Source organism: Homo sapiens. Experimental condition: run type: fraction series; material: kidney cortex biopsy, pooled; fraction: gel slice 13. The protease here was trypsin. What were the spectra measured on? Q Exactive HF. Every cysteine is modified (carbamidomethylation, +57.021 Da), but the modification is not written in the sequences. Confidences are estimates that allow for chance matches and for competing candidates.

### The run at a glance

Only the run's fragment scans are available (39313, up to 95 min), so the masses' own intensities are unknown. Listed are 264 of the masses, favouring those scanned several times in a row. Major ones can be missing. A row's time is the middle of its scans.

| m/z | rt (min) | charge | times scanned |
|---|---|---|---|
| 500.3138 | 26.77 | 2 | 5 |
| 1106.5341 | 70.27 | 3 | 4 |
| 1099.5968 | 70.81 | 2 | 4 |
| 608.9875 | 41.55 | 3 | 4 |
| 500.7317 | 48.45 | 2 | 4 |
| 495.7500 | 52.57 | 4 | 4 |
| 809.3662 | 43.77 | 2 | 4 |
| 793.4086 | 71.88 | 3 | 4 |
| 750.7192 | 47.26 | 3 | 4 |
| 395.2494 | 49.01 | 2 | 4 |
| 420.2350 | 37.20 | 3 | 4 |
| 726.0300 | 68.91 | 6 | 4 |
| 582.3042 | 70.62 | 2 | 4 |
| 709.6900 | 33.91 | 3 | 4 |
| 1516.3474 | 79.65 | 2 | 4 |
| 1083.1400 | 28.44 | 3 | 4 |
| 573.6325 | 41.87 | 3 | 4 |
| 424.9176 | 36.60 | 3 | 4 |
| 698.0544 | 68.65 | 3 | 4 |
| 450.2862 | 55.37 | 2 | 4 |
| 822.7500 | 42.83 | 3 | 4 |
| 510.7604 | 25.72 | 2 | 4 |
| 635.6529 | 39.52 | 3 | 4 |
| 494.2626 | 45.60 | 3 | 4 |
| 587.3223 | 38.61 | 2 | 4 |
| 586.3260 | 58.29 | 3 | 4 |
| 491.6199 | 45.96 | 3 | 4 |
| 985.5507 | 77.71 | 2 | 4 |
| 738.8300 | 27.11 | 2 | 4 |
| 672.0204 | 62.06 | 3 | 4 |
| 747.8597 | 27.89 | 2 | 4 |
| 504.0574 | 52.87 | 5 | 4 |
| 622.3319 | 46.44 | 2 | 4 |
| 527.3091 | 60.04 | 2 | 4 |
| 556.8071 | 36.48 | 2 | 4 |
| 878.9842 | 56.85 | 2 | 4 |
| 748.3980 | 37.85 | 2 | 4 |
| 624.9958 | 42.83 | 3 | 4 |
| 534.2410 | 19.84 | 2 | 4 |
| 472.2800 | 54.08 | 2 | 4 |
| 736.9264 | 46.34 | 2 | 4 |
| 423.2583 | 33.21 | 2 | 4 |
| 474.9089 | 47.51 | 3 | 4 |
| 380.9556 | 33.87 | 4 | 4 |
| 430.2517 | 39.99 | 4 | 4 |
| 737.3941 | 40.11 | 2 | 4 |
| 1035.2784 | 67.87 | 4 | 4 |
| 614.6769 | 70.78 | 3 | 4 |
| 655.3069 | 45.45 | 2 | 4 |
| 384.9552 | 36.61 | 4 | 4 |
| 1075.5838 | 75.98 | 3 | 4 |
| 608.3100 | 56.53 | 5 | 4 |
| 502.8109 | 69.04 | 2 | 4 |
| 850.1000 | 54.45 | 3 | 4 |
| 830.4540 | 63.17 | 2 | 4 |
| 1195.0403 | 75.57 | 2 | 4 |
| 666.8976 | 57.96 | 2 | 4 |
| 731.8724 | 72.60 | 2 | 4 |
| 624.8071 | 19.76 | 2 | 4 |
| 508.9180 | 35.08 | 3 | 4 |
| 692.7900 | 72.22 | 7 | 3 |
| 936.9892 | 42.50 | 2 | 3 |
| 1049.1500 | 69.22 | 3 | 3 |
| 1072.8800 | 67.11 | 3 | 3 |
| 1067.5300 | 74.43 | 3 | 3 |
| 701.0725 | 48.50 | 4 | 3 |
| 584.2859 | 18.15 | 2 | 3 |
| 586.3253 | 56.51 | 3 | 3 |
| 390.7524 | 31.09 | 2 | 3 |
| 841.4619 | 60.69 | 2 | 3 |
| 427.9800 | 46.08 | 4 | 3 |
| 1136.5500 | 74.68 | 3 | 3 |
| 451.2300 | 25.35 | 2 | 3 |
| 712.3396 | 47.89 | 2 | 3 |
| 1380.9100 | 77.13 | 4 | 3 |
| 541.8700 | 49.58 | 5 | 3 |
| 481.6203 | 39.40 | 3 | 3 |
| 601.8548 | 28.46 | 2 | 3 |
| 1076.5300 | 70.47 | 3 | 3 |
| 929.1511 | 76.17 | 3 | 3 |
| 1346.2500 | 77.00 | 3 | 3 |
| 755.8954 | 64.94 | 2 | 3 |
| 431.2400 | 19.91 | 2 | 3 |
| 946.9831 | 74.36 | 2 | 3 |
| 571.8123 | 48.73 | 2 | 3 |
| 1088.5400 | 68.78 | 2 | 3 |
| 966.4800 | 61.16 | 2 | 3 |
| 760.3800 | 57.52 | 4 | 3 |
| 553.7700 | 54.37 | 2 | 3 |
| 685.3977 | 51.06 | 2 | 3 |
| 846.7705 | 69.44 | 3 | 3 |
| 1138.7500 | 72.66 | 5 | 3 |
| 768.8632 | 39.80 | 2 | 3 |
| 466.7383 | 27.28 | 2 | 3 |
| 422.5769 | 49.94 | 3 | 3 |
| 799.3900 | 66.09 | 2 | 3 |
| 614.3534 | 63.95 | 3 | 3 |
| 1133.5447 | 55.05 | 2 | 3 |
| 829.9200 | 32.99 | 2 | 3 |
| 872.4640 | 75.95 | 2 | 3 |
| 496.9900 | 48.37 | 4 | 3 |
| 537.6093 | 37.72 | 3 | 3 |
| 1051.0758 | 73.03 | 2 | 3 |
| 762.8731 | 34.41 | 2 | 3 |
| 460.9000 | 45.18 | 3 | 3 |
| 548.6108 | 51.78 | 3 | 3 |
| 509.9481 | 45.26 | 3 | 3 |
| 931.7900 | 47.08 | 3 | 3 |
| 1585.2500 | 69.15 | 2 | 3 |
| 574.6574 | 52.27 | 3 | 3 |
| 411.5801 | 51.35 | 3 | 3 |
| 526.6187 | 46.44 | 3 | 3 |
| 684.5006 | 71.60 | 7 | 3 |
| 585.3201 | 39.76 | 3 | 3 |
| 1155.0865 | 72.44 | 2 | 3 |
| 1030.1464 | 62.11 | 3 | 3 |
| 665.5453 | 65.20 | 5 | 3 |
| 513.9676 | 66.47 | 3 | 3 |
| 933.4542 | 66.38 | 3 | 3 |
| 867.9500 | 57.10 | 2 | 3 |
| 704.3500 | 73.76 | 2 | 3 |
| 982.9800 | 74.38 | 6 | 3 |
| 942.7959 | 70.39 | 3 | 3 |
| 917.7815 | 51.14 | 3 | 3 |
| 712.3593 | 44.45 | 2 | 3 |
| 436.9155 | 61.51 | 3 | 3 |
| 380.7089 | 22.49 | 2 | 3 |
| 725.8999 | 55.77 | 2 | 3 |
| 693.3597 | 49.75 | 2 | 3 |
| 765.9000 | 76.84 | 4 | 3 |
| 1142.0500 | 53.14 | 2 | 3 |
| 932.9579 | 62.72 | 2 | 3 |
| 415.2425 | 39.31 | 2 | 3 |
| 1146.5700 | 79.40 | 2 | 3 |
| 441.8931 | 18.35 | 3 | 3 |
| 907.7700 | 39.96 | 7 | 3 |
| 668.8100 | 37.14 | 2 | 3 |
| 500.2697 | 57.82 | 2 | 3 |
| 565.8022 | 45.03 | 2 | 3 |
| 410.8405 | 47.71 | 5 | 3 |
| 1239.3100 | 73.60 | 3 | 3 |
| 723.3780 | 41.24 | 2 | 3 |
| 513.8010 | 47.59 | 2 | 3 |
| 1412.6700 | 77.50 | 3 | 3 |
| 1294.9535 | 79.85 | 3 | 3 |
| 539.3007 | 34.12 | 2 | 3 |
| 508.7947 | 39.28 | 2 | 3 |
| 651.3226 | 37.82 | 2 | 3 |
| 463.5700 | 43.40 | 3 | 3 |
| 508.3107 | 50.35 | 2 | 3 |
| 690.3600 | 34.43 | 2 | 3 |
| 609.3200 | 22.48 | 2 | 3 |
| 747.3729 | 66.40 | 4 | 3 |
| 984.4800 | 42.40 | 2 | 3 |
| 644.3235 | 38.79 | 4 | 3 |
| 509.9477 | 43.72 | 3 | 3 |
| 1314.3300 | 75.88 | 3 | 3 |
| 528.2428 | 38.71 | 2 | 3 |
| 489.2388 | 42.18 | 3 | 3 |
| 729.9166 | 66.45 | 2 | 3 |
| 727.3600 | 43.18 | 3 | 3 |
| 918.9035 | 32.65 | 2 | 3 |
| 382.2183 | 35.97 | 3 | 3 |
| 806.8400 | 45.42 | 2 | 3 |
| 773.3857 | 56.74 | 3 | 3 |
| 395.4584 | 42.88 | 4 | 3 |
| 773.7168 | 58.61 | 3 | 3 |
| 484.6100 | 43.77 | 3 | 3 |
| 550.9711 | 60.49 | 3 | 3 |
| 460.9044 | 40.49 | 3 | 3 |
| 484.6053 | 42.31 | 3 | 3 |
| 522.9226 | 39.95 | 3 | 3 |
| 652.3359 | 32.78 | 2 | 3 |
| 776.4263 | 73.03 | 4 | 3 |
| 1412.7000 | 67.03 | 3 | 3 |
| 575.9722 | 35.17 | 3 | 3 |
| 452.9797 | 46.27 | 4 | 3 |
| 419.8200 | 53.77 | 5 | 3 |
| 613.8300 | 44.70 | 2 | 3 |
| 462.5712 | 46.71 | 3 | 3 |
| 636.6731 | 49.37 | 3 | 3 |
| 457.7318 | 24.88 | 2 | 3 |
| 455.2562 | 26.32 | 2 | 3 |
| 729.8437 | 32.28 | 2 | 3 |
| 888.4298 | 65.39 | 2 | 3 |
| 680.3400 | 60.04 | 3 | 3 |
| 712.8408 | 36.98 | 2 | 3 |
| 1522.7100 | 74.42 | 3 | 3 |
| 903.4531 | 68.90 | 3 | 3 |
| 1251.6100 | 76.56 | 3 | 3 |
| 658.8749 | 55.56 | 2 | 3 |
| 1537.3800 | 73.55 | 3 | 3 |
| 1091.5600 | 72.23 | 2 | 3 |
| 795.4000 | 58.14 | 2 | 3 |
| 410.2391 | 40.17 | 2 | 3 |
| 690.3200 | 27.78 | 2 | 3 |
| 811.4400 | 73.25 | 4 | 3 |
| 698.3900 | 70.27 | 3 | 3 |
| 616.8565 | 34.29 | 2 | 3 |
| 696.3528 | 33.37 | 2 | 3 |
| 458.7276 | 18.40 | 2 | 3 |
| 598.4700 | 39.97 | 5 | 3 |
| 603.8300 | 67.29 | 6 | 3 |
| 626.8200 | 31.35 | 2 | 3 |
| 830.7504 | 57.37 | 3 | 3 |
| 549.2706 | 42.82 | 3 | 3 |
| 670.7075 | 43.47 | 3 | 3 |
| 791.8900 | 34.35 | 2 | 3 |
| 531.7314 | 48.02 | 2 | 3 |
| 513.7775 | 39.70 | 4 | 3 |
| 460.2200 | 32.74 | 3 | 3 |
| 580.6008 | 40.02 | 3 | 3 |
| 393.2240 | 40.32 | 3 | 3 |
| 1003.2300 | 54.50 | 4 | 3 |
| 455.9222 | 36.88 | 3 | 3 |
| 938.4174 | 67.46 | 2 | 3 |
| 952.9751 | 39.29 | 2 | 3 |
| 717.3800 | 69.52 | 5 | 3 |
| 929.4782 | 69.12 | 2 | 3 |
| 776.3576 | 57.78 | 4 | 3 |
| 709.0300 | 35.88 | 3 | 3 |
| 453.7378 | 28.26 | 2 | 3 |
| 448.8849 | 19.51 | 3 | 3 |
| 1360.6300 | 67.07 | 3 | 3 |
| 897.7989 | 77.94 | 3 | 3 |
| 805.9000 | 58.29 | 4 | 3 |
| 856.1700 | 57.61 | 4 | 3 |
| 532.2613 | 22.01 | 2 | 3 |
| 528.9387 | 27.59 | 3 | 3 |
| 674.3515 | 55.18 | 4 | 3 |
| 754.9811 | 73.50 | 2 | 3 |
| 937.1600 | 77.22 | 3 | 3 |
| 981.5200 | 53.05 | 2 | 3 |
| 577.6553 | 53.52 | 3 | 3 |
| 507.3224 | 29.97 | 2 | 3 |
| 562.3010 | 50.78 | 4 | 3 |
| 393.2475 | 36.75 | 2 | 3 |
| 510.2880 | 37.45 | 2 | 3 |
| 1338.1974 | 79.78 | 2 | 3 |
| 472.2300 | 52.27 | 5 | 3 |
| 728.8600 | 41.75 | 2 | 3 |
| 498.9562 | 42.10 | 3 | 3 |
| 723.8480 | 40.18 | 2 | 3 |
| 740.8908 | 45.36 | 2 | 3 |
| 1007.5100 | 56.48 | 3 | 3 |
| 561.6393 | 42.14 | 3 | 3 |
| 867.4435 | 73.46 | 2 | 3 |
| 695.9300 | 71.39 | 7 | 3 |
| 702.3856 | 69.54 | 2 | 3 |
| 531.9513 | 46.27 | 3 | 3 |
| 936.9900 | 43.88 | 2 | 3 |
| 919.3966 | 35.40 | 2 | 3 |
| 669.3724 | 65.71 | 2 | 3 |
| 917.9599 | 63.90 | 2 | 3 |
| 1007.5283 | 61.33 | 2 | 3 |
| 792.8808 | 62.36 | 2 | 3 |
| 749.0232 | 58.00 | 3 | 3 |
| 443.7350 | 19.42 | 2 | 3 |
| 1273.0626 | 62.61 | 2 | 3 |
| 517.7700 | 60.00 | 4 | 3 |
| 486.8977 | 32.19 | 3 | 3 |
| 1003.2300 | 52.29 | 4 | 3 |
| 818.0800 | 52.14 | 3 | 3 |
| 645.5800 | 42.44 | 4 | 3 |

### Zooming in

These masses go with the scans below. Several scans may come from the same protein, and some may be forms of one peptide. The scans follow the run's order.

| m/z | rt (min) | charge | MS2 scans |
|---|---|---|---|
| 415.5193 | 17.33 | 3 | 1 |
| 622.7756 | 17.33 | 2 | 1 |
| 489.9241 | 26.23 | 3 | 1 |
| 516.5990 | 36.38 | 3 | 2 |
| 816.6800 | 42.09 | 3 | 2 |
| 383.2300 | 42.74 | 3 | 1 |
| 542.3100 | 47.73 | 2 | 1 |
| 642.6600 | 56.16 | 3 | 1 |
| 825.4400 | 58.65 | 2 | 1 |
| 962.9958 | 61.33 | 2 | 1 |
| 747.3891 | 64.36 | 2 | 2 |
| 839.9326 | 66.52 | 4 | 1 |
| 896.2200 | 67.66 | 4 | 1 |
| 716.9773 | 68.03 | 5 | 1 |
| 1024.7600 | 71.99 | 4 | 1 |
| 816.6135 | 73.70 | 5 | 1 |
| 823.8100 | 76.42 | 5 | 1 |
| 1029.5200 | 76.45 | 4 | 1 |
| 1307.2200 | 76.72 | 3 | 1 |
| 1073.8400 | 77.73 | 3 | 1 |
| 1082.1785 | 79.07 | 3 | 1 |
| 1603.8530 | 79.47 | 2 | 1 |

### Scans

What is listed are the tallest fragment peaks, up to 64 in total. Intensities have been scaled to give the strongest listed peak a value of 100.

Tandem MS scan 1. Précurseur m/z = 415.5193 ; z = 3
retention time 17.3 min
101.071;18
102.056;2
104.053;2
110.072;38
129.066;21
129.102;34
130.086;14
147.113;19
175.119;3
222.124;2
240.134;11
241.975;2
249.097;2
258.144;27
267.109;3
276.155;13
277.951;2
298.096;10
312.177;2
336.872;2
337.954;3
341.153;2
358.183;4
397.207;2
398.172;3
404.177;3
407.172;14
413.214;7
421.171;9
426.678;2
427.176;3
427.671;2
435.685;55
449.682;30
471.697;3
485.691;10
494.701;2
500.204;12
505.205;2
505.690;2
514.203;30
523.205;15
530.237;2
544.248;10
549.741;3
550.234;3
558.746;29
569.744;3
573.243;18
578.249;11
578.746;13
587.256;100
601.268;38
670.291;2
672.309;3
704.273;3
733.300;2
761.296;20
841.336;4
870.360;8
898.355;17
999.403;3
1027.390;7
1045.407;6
Proposed peptides:
1) AGGSRQDCHEK | confident, 99%
Peaks accounted for: 101.071 a_2 | 102.056 immonium E | 110.072 immonium H | 129.066 b_2 | 129.102 y_1-H2O | 130.086 y_1-NH3 | 147.113 y_1 | 249.097 int(HE-H2O) | 258.144 y_2-H2O | 267.109 int(HE) | 276.155 y_2 | 298.096 int(CH) | 358.183 int(GGSR) | 413.214 y_3 | 530.237 y_8++ | 549.741 y_9-H2O++ | 550.234 y_9-NH3++ | 558.746 y_9++ | 573.243 y_4 | 578.249 y_10-H2O++ | 578.746 y_10-NH3++ | 587.256 y_10++ | 672.309 b_7

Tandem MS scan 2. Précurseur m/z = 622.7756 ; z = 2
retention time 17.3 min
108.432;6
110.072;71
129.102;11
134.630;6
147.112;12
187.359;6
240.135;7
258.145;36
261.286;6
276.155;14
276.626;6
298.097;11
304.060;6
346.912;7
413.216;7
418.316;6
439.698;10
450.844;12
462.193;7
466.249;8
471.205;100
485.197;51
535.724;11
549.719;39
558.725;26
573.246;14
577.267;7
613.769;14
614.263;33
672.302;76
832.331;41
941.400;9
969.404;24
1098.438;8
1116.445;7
The same neutral mass as scan 1, in a different charge state and at about the same time. Recurring here: scan 1's b_7, y_1, y_2, y_3 and y_4.
Proposed peptides:
1) AGGSRQDCHEK | probable, 90%
Peaks accounted for: 110.072 immonium H | 129.102 y_1-H2O | 147.112 y_1 | 258.145 y_2-H2O | 276.155 y_2 | 298.097 int(CH) | 413.216 y_3 | 485.197 b_9++ | 549.719 b_10++ | 573.246 y_4 | 613.769 p-H2O++ | 614.263 p-NH3++ | 672.302 b_7 | 832.331 b_8 | 941.400 a_9 | 969.404 b_9 | 1098.438 b_10

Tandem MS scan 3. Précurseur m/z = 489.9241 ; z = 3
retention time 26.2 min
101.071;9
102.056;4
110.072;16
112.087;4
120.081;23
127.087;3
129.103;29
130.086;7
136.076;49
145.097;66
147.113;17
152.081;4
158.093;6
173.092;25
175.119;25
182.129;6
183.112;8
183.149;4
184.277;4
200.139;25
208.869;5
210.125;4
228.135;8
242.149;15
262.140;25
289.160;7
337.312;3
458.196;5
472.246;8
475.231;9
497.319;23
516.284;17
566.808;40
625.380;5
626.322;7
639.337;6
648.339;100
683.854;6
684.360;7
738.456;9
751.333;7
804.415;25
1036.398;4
Proposed peptides:
1) TAYTARPITSSSGR | probable, 90%
Peaks accounted for: 112.087 immonium R-NH3 | 136.076 immonium Y | 145.097 a_2 | 158.093 y_1-NH3 | 173.092 b_2 | 175.119 y_1 | 475.231 y_5-H2O | 516.284 y_10++ | 566.808 y_11++ | 639.337 y_12-H2O++ | 648.339 y_12++ | 683.854 y_13++ | 684.360 y_13++ M+1 | 804.415 y_8

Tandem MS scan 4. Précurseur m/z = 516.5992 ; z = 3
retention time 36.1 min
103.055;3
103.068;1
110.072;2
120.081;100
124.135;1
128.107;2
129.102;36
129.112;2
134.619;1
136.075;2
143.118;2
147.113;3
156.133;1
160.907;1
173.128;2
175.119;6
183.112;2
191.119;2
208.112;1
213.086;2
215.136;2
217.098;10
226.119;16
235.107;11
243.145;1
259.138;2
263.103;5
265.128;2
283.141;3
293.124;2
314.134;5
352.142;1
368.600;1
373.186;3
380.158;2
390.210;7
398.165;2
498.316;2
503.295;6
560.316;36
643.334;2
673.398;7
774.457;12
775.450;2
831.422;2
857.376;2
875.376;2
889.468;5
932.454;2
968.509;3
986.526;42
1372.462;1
Proposed peptides:
1) FDGNKPDTLGLNTR | confident, 99%
Peaks accounted for: 120.081 immonium F | 129.112 immonium R | 175.119 y_1 | 213.086 int(PD) | 235.107 a_2 | 243.145 y_4-H2O++ | 259.138 y_2-NH3 | 263.103 b_2 | 314.134 int(PDT) | 373.186 y_3-NH3 | 390.210 y_3 | 503.295 y_4 | 560.316 y_5 | 673.398 y_6 | 857.376 b_8-H2O | 889.468 y_8 | 968.509 y_9-H2O | 986.526 y_9

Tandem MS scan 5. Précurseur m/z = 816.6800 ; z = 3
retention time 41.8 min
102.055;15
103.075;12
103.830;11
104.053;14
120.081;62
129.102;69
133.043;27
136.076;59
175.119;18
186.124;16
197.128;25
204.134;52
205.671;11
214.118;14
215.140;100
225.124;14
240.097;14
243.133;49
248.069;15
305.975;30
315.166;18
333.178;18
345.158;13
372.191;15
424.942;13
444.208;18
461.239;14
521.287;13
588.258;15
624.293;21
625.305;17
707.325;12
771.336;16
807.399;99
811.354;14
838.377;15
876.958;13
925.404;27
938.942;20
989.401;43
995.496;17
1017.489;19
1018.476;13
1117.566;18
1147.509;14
Proposed peptides: no confident match

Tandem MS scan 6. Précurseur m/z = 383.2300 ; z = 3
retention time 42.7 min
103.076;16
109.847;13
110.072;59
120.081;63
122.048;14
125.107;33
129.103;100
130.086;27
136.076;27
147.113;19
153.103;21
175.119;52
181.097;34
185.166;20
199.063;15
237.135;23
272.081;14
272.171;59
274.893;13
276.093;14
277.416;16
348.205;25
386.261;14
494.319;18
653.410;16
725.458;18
Proposed peptides: unassigned

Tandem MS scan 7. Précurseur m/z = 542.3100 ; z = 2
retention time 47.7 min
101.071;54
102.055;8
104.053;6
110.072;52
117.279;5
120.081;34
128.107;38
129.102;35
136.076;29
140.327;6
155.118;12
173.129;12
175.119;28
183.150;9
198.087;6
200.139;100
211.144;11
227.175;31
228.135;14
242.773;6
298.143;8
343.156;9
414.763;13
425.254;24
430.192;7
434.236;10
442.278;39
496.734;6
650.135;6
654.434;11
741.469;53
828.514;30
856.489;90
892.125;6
Proposed peptides:
1) VQDSLGPVLR | probable, 90%
Peaks accounted for: 101.071 immonium Q | 175.119 y_1 | 200.139 a_2 | 228.135 b_2 | 343.156 b_3 | 430.192 b_4 | 654.434 y_6 | 741.469 y_7 | 856.489 y_8

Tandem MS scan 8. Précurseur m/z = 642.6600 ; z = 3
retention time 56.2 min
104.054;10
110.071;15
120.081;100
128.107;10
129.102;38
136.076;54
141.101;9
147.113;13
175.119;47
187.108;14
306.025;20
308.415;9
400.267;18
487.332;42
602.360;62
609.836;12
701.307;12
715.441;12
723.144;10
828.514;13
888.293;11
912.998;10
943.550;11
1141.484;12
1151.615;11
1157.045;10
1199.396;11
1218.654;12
Proposed peptides:
1) VDFNTMSSTDLLN[+0.9840]ALKR | probable, 90%
Peaks accounted for: 104.054 immonium M | 120.081 immonium F | 175.119 y_1 | 187.108 a_2 | 487.332 y_4 | 602.360 y_5 | 609.836 y_11++ | 715.441 y_6 | 828.514 y_7 | 943.550 y_8 | 1218.654 y_11

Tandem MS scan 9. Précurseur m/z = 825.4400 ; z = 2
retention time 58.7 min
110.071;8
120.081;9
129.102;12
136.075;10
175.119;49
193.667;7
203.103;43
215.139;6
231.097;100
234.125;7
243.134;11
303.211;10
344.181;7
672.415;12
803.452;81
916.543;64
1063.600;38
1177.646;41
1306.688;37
Proposed peptides:
1) TELENFIMQQIKR | confident, 99%
Peaks accounted for: 120.081 immonium F | 175.119 y_1 | 203.103 a_2 | 215.139 int(EL-CO) | 231.097 b_2 | 243.134 int(EL) | 303.211 y_2 | 344.181 b_3 | 672.415 y_5 | 803.452 y_6 | 916.543 y_7 | 1063.600 y_8 | 1177.646 y_9 | 1306.688 y_10

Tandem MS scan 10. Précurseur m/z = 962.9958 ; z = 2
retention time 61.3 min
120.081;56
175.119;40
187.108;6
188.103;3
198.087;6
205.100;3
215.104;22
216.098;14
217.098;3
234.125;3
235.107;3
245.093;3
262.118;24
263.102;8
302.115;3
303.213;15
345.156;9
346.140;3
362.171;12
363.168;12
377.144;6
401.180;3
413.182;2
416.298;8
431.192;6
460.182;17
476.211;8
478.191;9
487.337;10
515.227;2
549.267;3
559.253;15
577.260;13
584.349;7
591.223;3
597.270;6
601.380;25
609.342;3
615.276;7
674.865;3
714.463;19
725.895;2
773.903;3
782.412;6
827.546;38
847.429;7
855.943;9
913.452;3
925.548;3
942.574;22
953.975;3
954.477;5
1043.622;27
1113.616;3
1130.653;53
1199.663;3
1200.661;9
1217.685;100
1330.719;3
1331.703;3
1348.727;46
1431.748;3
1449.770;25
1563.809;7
Compared with scan 8, this peptide measures about 0.98 Da lighter. Recurring here: that scan's y_1 and y_4. Shifted by that mass: that scan's y_5 to 601.380, y_6 to 714.463, y_7 to 827.546, y_8 to 942.574, y_11 to 1217.685.
Proposed peptides:
1) VDFNTMSSTDLLNALKR | confident, 99%
Peaks accounted for: 120.081 immonium F | 175.119 y_1 | 187.108 a_2 | 188.103 int(NT-CO) | 198.087 int(NT-H2O) | 215.104 b_2 | 216.098 int(NT) | 234.125 int(FN-CO) | 235.107 int(DF-CO) | 262.118 int(FN) | 263.102 int(DF) | 303.213 y_2 | 345.156 int(FNT-H2O) | 362.171 b_3 | 363.168 int(FNT) | 377.144 int(DFN) | 416.298 y_3 | 476.211 b_4 | 478.191 int(DFNT) | 487.337 y_4 | 549.267 a_5 | 559.253 b_5-H2O | 577.260 b_5 | 584.349 y_5-NH3 | 601.380 y_5 | 609.342 y_11++ | 674.865 y_12++ | 714.463 y_6 | 773.903 y_14-NH3++ | 782.412 y_14++ | 827.546 y_7 | 847.429 y_15-NH3++ | 855.943 y_15++ | 913.452 y_16++ | 925.548 y_8-NH3 | 942.574 y_8 | 954.477 p-NH3++ | 1043.622 y_9 | 1113.616 y_10-NH3 | 1130.653 y_10 | 1199.663 y_11-H2O | 1200.661 y_11-NH3 | 1217.685 y_11 | 1330.719 y_12-H2O | 1331.703 y_12-NH3 | 1348.727 y_12 | 1431.748 y_13-H2O | 1449.770 y_13 | 1563.809 y_14

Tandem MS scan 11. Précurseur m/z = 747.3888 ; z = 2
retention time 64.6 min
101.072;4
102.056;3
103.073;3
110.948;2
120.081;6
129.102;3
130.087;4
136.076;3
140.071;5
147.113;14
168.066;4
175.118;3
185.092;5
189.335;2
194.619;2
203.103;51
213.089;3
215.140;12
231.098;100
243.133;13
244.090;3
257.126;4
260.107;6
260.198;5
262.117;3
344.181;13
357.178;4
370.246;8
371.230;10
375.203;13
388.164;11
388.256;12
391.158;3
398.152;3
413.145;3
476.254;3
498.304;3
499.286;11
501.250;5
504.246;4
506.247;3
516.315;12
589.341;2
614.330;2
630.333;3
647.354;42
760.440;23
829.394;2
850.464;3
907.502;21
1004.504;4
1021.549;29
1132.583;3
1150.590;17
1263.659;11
Compared with scan 9, this peptide measures about 156.10 Da lighter. Shared peaks include scan 9's b_2 and b_3. Shifted by that mass: that scan's y_2 to 147.113 (y_1 here), y_5 to 516.315 (y_4 here), y_6 to 647.354 (y_5 here), y_7 to 760.440 (y_6 here), y_8 to 907.502 (y_7 here).
Proposed peptides:
1) TELENFIMQQIK | confident, 99%
Peaks accounted for: 101.072 immonium Q | 102.056 immonium E | 120.081 immonium F | 129.102 y_1-H2O | 130.087 y_1-NH3 | 147.113 y_1 | 203.103 a_2 | 213.089 b_2-H2O | 215.140 int(EL-CO) | 231.098 b_2 | 243.133 int(EL) | 244.090 int(EN) | 257.126 int(QQ) | 260.107 int(MQ) | 260.198 y_2 | 262.117 int(NF) | 344.181 b_3 | 357.178 int(LEN) | 370.246 y_3-H2O | 371.230 y_3-NH3 | 375.203 int(NFI) | 388.164 int(MQQ) | 388.256 y_3 | 391.158 int(ENF) | 498.304 y_4-H2O | 499.286 y_4-NH3 | 501.250 int(IMQQ) | 504.246 int(LENF) | 516.315 y_4 | 630.333 y_5-NH3 | 647.354 y_5 | 760.440 y_6 | 907.502 y_7 | 1021.549 y_8 | 1132.583 y_9-H2O | 1150.590 y_9

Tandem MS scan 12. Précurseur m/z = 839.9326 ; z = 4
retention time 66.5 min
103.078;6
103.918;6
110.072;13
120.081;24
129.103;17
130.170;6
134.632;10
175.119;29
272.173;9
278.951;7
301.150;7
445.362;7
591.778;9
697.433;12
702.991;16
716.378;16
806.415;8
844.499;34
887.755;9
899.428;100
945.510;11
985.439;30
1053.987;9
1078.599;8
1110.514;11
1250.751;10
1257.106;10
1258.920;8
Proposed peptides:
1) KGDLVAIFPPVLHGDPEIFEAPEEFRYDR | probable, 90%
Peaks accounted for: 110.072 immonium H | 120.081 immonium F | 175.119 y_1 | 301.150 b_3 | 591.778 y_9++ | 697.433 b_7 | 702.991 y_17+++ | 844.499 b_8 | 899.428 y_14++ | 985.439 y_16++ | 1053.987 y_17++ | 1110.514 y_18++ | 1250.751 b_12 | 1257.106 y_21++

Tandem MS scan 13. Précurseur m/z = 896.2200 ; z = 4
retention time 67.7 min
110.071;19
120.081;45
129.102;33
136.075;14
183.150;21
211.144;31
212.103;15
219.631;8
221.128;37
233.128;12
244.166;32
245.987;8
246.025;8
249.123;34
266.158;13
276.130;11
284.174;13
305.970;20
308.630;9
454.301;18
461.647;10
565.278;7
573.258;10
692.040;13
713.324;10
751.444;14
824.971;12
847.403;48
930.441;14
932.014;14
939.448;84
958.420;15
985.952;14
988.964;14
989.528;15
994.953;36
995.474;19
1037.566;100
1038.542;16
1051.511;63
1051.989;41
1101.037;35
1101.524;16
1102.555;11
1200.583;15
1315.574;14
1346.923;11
Proposed peptides:
1) NSWNFQFPYPLLPNVDFVGGLHCKPAKPLPK isolated at M+1 | possible, 40%
2) NSWN[+0.9840]FQFPYPLLPNVDFVGGLHCKPAKPLPK | unlikely, 10%
3) N[+0.9840]SWNFQFPYPLLPNVDFVGGLHCKPAKPLPK | unlikely, 5%
Peaks accounted for, assuming the first: 110.071 immonium H | 120.081 immonium F | 129.102 y_1-H2O | 136.075 immonium Y | 244.166 y_2 | 454.301 y_4 | 692.040 y_19+++ | 751.444 y_14++ | 824.971 y_15++ | 932.014 y_17++ | 1037.566 y_19++

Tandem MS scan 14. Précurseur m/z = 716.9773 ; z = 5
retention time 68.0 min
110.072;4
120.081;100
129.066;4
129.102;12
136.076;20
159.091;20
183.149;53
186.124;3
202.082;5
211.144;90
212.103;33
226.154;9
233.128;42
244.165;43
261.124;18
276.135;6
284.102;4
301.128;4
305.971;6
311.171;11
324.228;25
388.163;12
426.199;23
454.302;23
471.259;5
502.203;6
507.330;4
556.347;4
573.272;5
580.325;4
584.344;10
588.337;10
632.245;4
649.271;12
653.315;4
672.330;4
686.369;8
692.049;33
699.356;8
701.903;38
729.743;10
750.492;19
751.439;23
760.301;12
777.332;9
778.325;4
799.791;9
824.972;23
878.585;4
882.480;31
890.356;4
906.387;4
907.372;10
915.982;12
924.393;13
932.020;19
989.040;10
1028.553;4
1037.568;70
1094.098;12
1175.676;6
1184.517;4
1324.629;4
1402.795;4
Proposed peptides:
1) NSWNFQFPYPLLPNVDFVGGLHCKPAKPLPK | confident, 99%
Peaks accounted for: 110.072 immonium H | 120.081 immonium F | 129.102 y_1-H2O | 136.076 immonium Y | 159.091 immonium W | 183.149 int(PL-CO) | 202.082 b_2 | 211.144 int(PL) | 212.103 int(PN) | 226.154 y_2-H2O | 233.128 int(PY-CO) | 244.165 y_2 | 261.124 int(PY) | 276.135 int(FQ) | 301.128 int(WN) | 311.171 int(PNV) | 324.228 int(PLL) | 388.163 b_3 | 426.199 int(PNVD) | 454.302 y_4 | 471.259 int(PYPL) | 502.203 b_4 | 507.330 int(PAKPL) | 584.344 int(PYPLL) | 588.337 y_10++ | 632.245 b_5-NH3 | 649.271 b_5 | 692.049 y_19+++ | 701.903 y_13++ | 729.743 y_20+++ | 750.492 y_7 | 751.439 y_14++ | 760.301 b_6-NH3 | 777.332 b_6 | 799.791 y_22+++ | 824.972 y_15++ | 878.585 y_8 | 882.480 y_16++ | 906.387 b_7-H2O | 907.372 b_7-NH3 | 924.393 b_7 | 932.020 y_17++ | 989.040 y_18++ | 1028.553 y_19-H2O++ | 1037.568 y_19++ | 1094.098 y_20++ | 1175.676 y_10 | 1184.517 b_9 | 1402.795 y_13

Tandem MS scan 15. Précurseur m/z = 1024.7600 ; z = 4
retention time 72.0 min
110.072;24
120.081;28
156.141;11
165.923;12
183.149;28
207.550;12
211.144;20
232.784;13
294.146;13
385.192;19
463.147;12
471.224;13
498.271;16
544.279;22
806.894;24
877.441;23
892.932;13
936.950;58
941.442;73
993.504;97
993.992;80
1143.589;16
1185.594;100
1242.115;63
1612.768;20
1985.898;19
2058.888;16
Proposed peptides:
1) AFITHGGANGIYEAIYHGIPMVGIPLFADQPDNIAHM[+15.9949]K isolated at M+1 | possible, 55%
2) AFITHGGAN[+0.9840]GIYEAIYHGIPMVGIPLFADQPDNIAHM[+15.9949]K | unlikely, 5%
Peaks accounted for, assuming the first: 110.072 immonium H | 120.081 immonium F | 183.149 int(IP-CO) | 211.144 int(IP) | 294.146 y_2 | 471.224 y_8++ | 498.271 int(PMVGI) | 806.894 y_14++ | 877.441 y_8-CH4SO | 936.950 b_18++ | 941.442 y_8 | 993.504 b_19++ | 1185.594 b_23++ | 1242.115 b_24++ | 1612.768 y_14

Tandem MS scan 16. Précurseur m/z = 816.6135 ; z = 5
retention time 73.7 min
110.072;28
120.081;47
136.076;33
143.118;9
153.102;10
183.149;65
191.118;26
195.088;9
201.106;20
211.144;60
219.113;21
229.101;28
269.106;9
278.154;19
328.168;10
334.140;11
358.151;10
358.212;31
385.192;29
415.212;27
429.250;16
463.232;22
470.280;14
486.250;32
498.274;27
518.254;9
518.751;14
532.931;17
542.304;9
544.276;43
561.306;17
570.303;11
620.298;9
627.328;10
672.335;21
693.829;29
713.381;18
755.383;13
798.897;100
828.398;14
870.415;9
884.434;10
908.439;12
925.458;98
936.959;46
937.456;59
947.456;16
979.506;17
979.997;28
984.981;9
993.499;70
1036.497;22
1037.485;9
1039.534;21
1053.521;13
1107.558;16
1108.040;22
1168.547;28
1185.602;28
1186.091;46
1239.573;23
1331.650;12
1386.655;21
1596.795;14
Proposed peptides:
1) AFITHGGANGIYEAIYHGIPMVGIPLFADQPDNIAHMK | confident, 99%
Peaks accounted for: 110.072 immonium H | 120.081 immonium F | 136.076 immonium Y | 183.149 int(IP-CO) | 191.118 a_2 | 195.088 int(HG) | 201.106 b_2-H2O | 211.144 int(IP) | 219.113 b_2 | 229.101 int(PM) | 269.106 int(HM) | 278.154 y_2 | 328.168 int(PMV) | 334.140 int(FAD) | 358.151 int(YHG) | 358.212 int(PLF) | 385.192 int(PMVG) | 415.212 y_3 | 429.250 int(PLFA) | 463.232 y_8++ | 486.250 y_4 | 498.274 int(PMVGI) | 518.254 y_9-H2O++ | 518.751 y_9-NH3++ | 532.931 y_14+++ | 544.276 int(PLFAD) | 570.303 b_5 | 620.298 y_11++ | 627.328 b_6 | 672.335 int(PLFADQ) | 693.829 y_12++ | 713.381 y_6 | 755.383 b_8 | 798.897 y_14++ | 828.398 y_7 | 908.439 b_17++ | 925.458 y_8 | 936.959 b_18++ | 937.456 b_18++ M+1 | 984.981 b_19-NH3++ | 993.499 b_19++ | 1036.497 y_9-NH3 | 1039.534 b_11 | 1053.521 y_9 | 1107.558 b_21++ | 1168.547 y_10 | 1185.602 b_23++ | 1239.573 y_11 | 1331.650 b_13 | 1386.655 y_12 | 1596.795 y_14

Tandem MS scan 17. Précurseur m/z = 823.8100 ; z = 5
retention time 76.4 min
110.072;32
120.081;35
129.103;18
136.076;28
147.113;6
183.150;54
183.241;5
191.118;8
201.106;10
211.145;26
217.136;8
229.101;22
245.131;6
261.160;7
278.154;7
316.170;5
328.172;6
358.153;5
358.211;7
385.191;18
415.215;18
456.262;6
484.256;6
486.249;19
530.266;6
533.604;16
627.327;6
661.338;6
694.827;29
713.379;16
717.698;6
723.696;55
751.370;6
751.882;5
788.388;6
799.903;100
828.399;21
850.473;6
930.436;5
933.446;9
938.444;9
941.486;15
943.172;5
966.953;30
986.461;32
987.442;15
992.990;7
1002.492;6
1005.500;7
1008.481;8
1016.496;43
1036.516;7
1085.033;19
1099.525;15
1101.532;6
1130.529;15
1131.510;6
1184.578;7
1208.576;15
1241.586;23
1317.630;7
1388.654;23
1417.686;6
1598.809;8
Proposed peptides:
1) AFITHGGMNGIYEAIYHGVPMVGVPIFGDQLDNIAHMK isolated at M+2 | confident, 99%
Peaks accounted for: 110.072 immonium H | 120.081 immonium F | 129.103 y_1-H2O | 136.076 immonium Y | 147.113 y_1 | 183.150 int(PI-CO) | 191.118 a_2 | 201.106 b_2-H2O | 211.145 int(PI) | 229.101 int(PM) | 261.160 int(FI) | 278.154 y_2 | 358.153 int(YHG) | 358.211 int(PIF) | 385.191 int(GVPM) | 415.215 y_3 | 484.256 int(PMVGV) | 486.249 y_4 | 533.604 y_14+++ | 627.327 b_6 | 694.827 y_12++ | 713.379 y_6 | 751.370 y_13++ | 788.388 b_15++ | 799.903 y_14++ | 828.399 y_7 | 938.444 b_17++ | 941.486 y_8 | 966.953 b_18++ | 986.461 b_10 | 992.990 y_18++ | 1005.500 y_27+++ | 1016.496 b_19++ | 1099.525 b_11 | 1130.529 b_21++ | 1184.578 y_10 | 1208.576 b_23++ | 1241.586 y_11 | 1388.654 y_12 | 1417.686 y_26-NH3++ | 1598.809 y_14

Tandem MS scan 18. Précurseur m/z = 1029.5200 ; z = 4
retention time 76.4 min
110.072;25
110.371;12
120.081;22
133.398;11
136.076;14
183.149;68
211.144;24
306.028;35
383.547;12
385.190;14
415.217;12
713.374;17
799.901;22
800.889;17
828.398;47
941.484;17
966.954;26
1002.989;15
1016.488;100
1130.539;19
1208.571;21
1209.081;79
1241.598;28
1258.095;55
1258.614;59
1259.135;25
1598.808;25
Proposed peptides:
1) AFITHGGMNGIYEAIYHGVPMVGVPIFGDQLDNIAHMK isolated at M+2 | probable, 90%
Peaks accounted for: 110.072 immonium H | 120.081 immonium F | 136.076 immonium Y | 183.149 int(PI-CO) | 211.144 int(PI) | 385.190 int(GVPM) | 415.217 y_3 | 713.374 y_6 | 799.901 y_14++ | 828.398 y_7 | 941.484 y_8 | 966.954 b_18++ | 1016.488 b_19++ | 1130.539 b_21++ | 1208.571 b_23++ | 1209.081 b_23++ M+1 | 1241.598 y_11 | 1258.095 b_24++ | 1598.808 y_14

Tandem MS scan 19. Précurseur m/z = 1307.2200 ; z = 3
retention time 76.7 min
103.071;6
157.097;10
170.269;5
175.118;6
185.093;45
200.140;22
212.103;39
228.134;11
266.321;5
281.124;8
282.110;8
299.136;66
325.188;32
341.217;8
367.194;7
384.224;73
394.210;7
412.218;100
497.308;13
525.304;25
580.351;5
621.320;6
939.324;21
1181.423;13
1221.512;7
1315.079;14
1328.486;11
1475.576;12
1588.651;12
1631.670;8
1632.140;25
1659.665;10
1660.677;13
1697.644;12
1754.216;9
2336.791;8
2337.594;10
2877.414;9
Proposed peptides: none found

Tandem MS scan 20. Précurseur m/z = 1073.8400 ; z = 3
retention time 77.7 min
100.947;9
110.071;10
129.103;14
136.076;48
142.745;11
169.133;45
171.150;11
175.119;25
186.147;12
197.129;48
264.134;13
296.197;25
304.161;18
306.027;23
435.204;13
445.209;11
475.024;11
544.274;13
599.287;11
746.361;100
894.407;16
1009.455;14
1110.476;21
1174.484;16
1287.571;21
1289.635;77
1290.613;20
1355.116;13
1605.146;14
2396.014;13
Proposed peptides:
1) HSGGFIFPPSYVPVVMSELTDQM[+15.9949]TFMER isolated at M+1 | probable, 85%
Peaks accounted for: 110.071 immonium H | 136.076 immonium Y | 169.133 int(VP-CO) | 175.119 y_1 | 197.129 int(VP) | 296.197 int(VPV) | 304.161 y_2 | 435.204 y_3 | 445.209 int(PPSY) | 544.274 int(PPSYV) | 599.287 b_6 | 746.361 b_7 | 1174.484 y_9 | 1287.571 y_10 | 1289.635 b_12

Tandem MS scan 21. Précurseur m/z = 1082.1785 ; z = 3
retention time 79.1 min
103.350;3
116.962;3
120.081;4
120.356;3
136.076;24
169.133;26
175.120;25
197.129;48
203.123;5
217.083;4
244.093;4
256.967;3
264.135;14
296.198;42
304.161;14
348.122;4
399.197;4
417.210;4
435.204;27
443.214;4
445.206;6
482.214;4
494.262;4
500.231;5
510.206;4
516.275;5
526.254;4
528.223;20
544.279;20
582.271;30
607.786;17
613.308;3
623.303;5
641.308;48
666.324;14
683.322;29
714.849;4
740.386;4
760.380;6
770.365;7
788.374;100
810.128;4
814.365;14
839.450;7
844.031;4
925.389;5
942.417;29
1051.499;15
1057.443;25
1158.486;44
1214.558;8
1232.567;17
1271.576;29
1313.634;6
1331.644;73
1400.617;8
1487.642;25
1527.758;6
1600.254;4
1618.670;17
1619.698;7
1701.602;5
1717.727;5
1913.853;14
Proposed peptides:
1) [+42.0106]-HSGGFIFPPSYVPVVMSELTDQMTFMER | likely, 75%
Peaks accounted for: 120.081 immonium F | 136.076 immonium Y | 169.133 int(VP-CO) | 175.120 y_1 | 197.129 int(VP) | 217.083 int(SE) | 244.093 int(DQ) | 296.198 int(VPV) | 304.161 y_2 | 348.122 int(MSE) | 435.204 y_3 | 443.214 b_8++ | 445.206 int(PPSY) | 510.206 b_5-H2O | 526.254 b_10-H2O++ | 528.223 b_5 | 544.279 int(PPSYV) | 582.271 y_4 | 607.786 b_11-H2O++ | 613.308 a_6 | 623.303 b_6-H2O | 641.308 b_6 | 666.324 b_12++ | 683.322 y_5 | 714.849 b_13++ | 760.380 a_7 | 770.365 b_7-H2O | 788.374 b_7 | 814.365 y_6 | 925.389 y_7-NH3 | 942.417 y_7 | 1051.499 b_10-H2O | 1057.443 y_8 | 1158.486 y_9 | 1214.558 b_11-H2O | 1232.567 b_11 | 1271.576 y_10 | 1313.634 b_12-H2O | 1331.644 b_12 | 1400.617 y_11 | 1487.642 y_12 | 1527.758 b_14 | 1618.670 y_13 | 1717.727 y_14 | 1913.853 y_16

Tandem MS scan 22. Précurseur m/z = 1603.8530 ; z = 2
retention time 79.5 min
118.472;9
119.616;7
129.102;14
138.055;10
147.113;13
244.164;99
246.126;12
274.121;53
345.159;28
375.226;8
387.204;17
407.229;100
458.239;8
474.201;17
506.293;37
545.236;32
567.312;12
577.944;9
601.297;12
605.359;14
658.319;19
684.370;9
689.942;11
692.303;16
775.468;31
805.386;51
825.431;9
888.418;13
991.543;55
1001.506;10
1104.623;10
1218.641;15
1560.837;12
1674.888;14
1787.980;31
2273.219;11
Proposed peptides:
1) ICLAEAFLTADTILNTLQNISEGLVVYPK | confident, 99%
Peaks accounted for: 129.102 y_1-H2O | 147.113 y_1 | 244.164 y_2 | 246.126 a_2 | 274.121 b_2 | 345.159 int(CLA) | 387.204 b_3 | 407.229 y_3 | 458.239 b_4 | 474.201 int(CLAE) | 506.293 y_4 | 605.359 y_5 | 658.319 b_6 | 775.468 y_7 | 805.386 b_7 | 991.543 y_9 | 1001.506 b_9-H2O | 1104.623 y_10 | 1560.837 y_14 | 1674.888 y_15 | 1787.980 y_16

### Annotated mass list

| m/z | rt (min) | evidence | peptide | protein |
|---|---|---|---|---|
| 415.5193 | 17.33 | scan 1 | AGGSRQDCHEK | ADSL |
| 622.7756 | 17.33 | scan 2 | AGGSRQDCHEK | ADSL |
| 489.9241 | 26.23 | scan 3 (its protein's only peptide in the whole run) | TAYTARPITSSSGR | TTC8 (rests on one peptide) |
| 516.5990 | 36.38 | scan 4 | FDGNKPDTLGLNTR | UGT2B7 (or a close relative) |
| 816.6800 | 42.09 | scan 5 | unassigned | - |
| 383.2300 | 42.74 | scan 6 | unassigned | - |
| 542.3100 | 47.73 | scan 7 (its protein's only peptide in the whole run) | VQDSLGPVLR | DOK3 (or a close relative) (rests on one peptide) |
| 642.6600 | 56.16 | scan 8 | VDFNTMSSTDLLN[+0.9840]ALKR | UGT2B7 |
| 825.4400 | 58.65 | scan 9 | TELENFIMQQIKR | UGT2B7 |
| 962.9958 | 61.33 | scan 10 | VDFNTMSSTDLLNALKR | UGT2B7 |
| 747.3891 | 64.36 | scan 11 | TELENFIMQQIK | UGT2B7 |
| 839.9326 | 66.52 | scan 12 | KGDLVAIFPPVLHGDPEIFEAPEEFRYDR | CYP7B1 |
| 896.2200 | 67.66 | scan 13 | NSWNFQFPYPLLPNVDFVGGLHCKPAKPLPK isolated at M+1 (only a guess) | UGT2B7, if the peptide is right |
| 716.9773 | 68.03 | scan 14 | NSWNFQFPYPLLPNVDFVGGLHCKPAKPLPK | UGT2B7 |
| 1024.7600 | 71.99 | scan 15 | AFITHGGANGIYEAIYHGIPMVGIPLFADQPDNIAHM[+15.9949]K isolated at M+1 (uncertain) | UGT2B7, if the peptide is right |
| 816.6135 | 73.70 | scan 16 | AFITHGGANGIYEAIYHGIPMVGIPLFADQPDNIAHMK | UGT2B7 |
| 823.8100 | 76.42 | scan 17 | AFITHGGMNGIYEAIYHGVPMVGVPIFGDQLDNIAHMK isolated at M+2 | UGT2A3 |
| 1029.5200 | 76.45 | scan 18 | AFITHGGMNGIYEAIYHGVPMVGVPIFGDQLDNIAHMK isolated at M+2 | UGT2A3 |
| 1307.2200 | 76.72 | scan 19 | unassigned | - |
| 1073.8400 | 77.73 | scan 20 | HSGGFIFPPSYVPVVMSELTDQM[+15.9949]TFMER isolated at M+1 | UGT2B7 |
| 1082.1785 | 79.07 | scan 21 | [+42.0106]-HSGGFIFPPSYVPVVMSELTDQMTFMER (uncertain) | UGT2B7, if the peptide is right |
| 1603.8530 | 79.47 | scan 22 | ICLAEAFLTADTILNTLQNISEGLVVYPK | ADSL |

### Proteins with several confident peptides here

- Scans 1, 2 and 22: 2 peptides of Adenylosuccinate lyase (ADSL, P30566). These scans cover residues 339-367 and 392-402 of its 484 residues.
- Scans 4, 8, 9, 10, 11, 14, 16 and 20: 7 peptides of UDP-glucuronosyltransferase 2B7 (UGT2B7, P16662). These scans cover residues 84-96, 183-210, 260-290, 339-352, 370-407 and 415-431 of its 529 residues. 1 of the peptides could also come from a close relative. Scans 13, 15 and 21 may belong here too.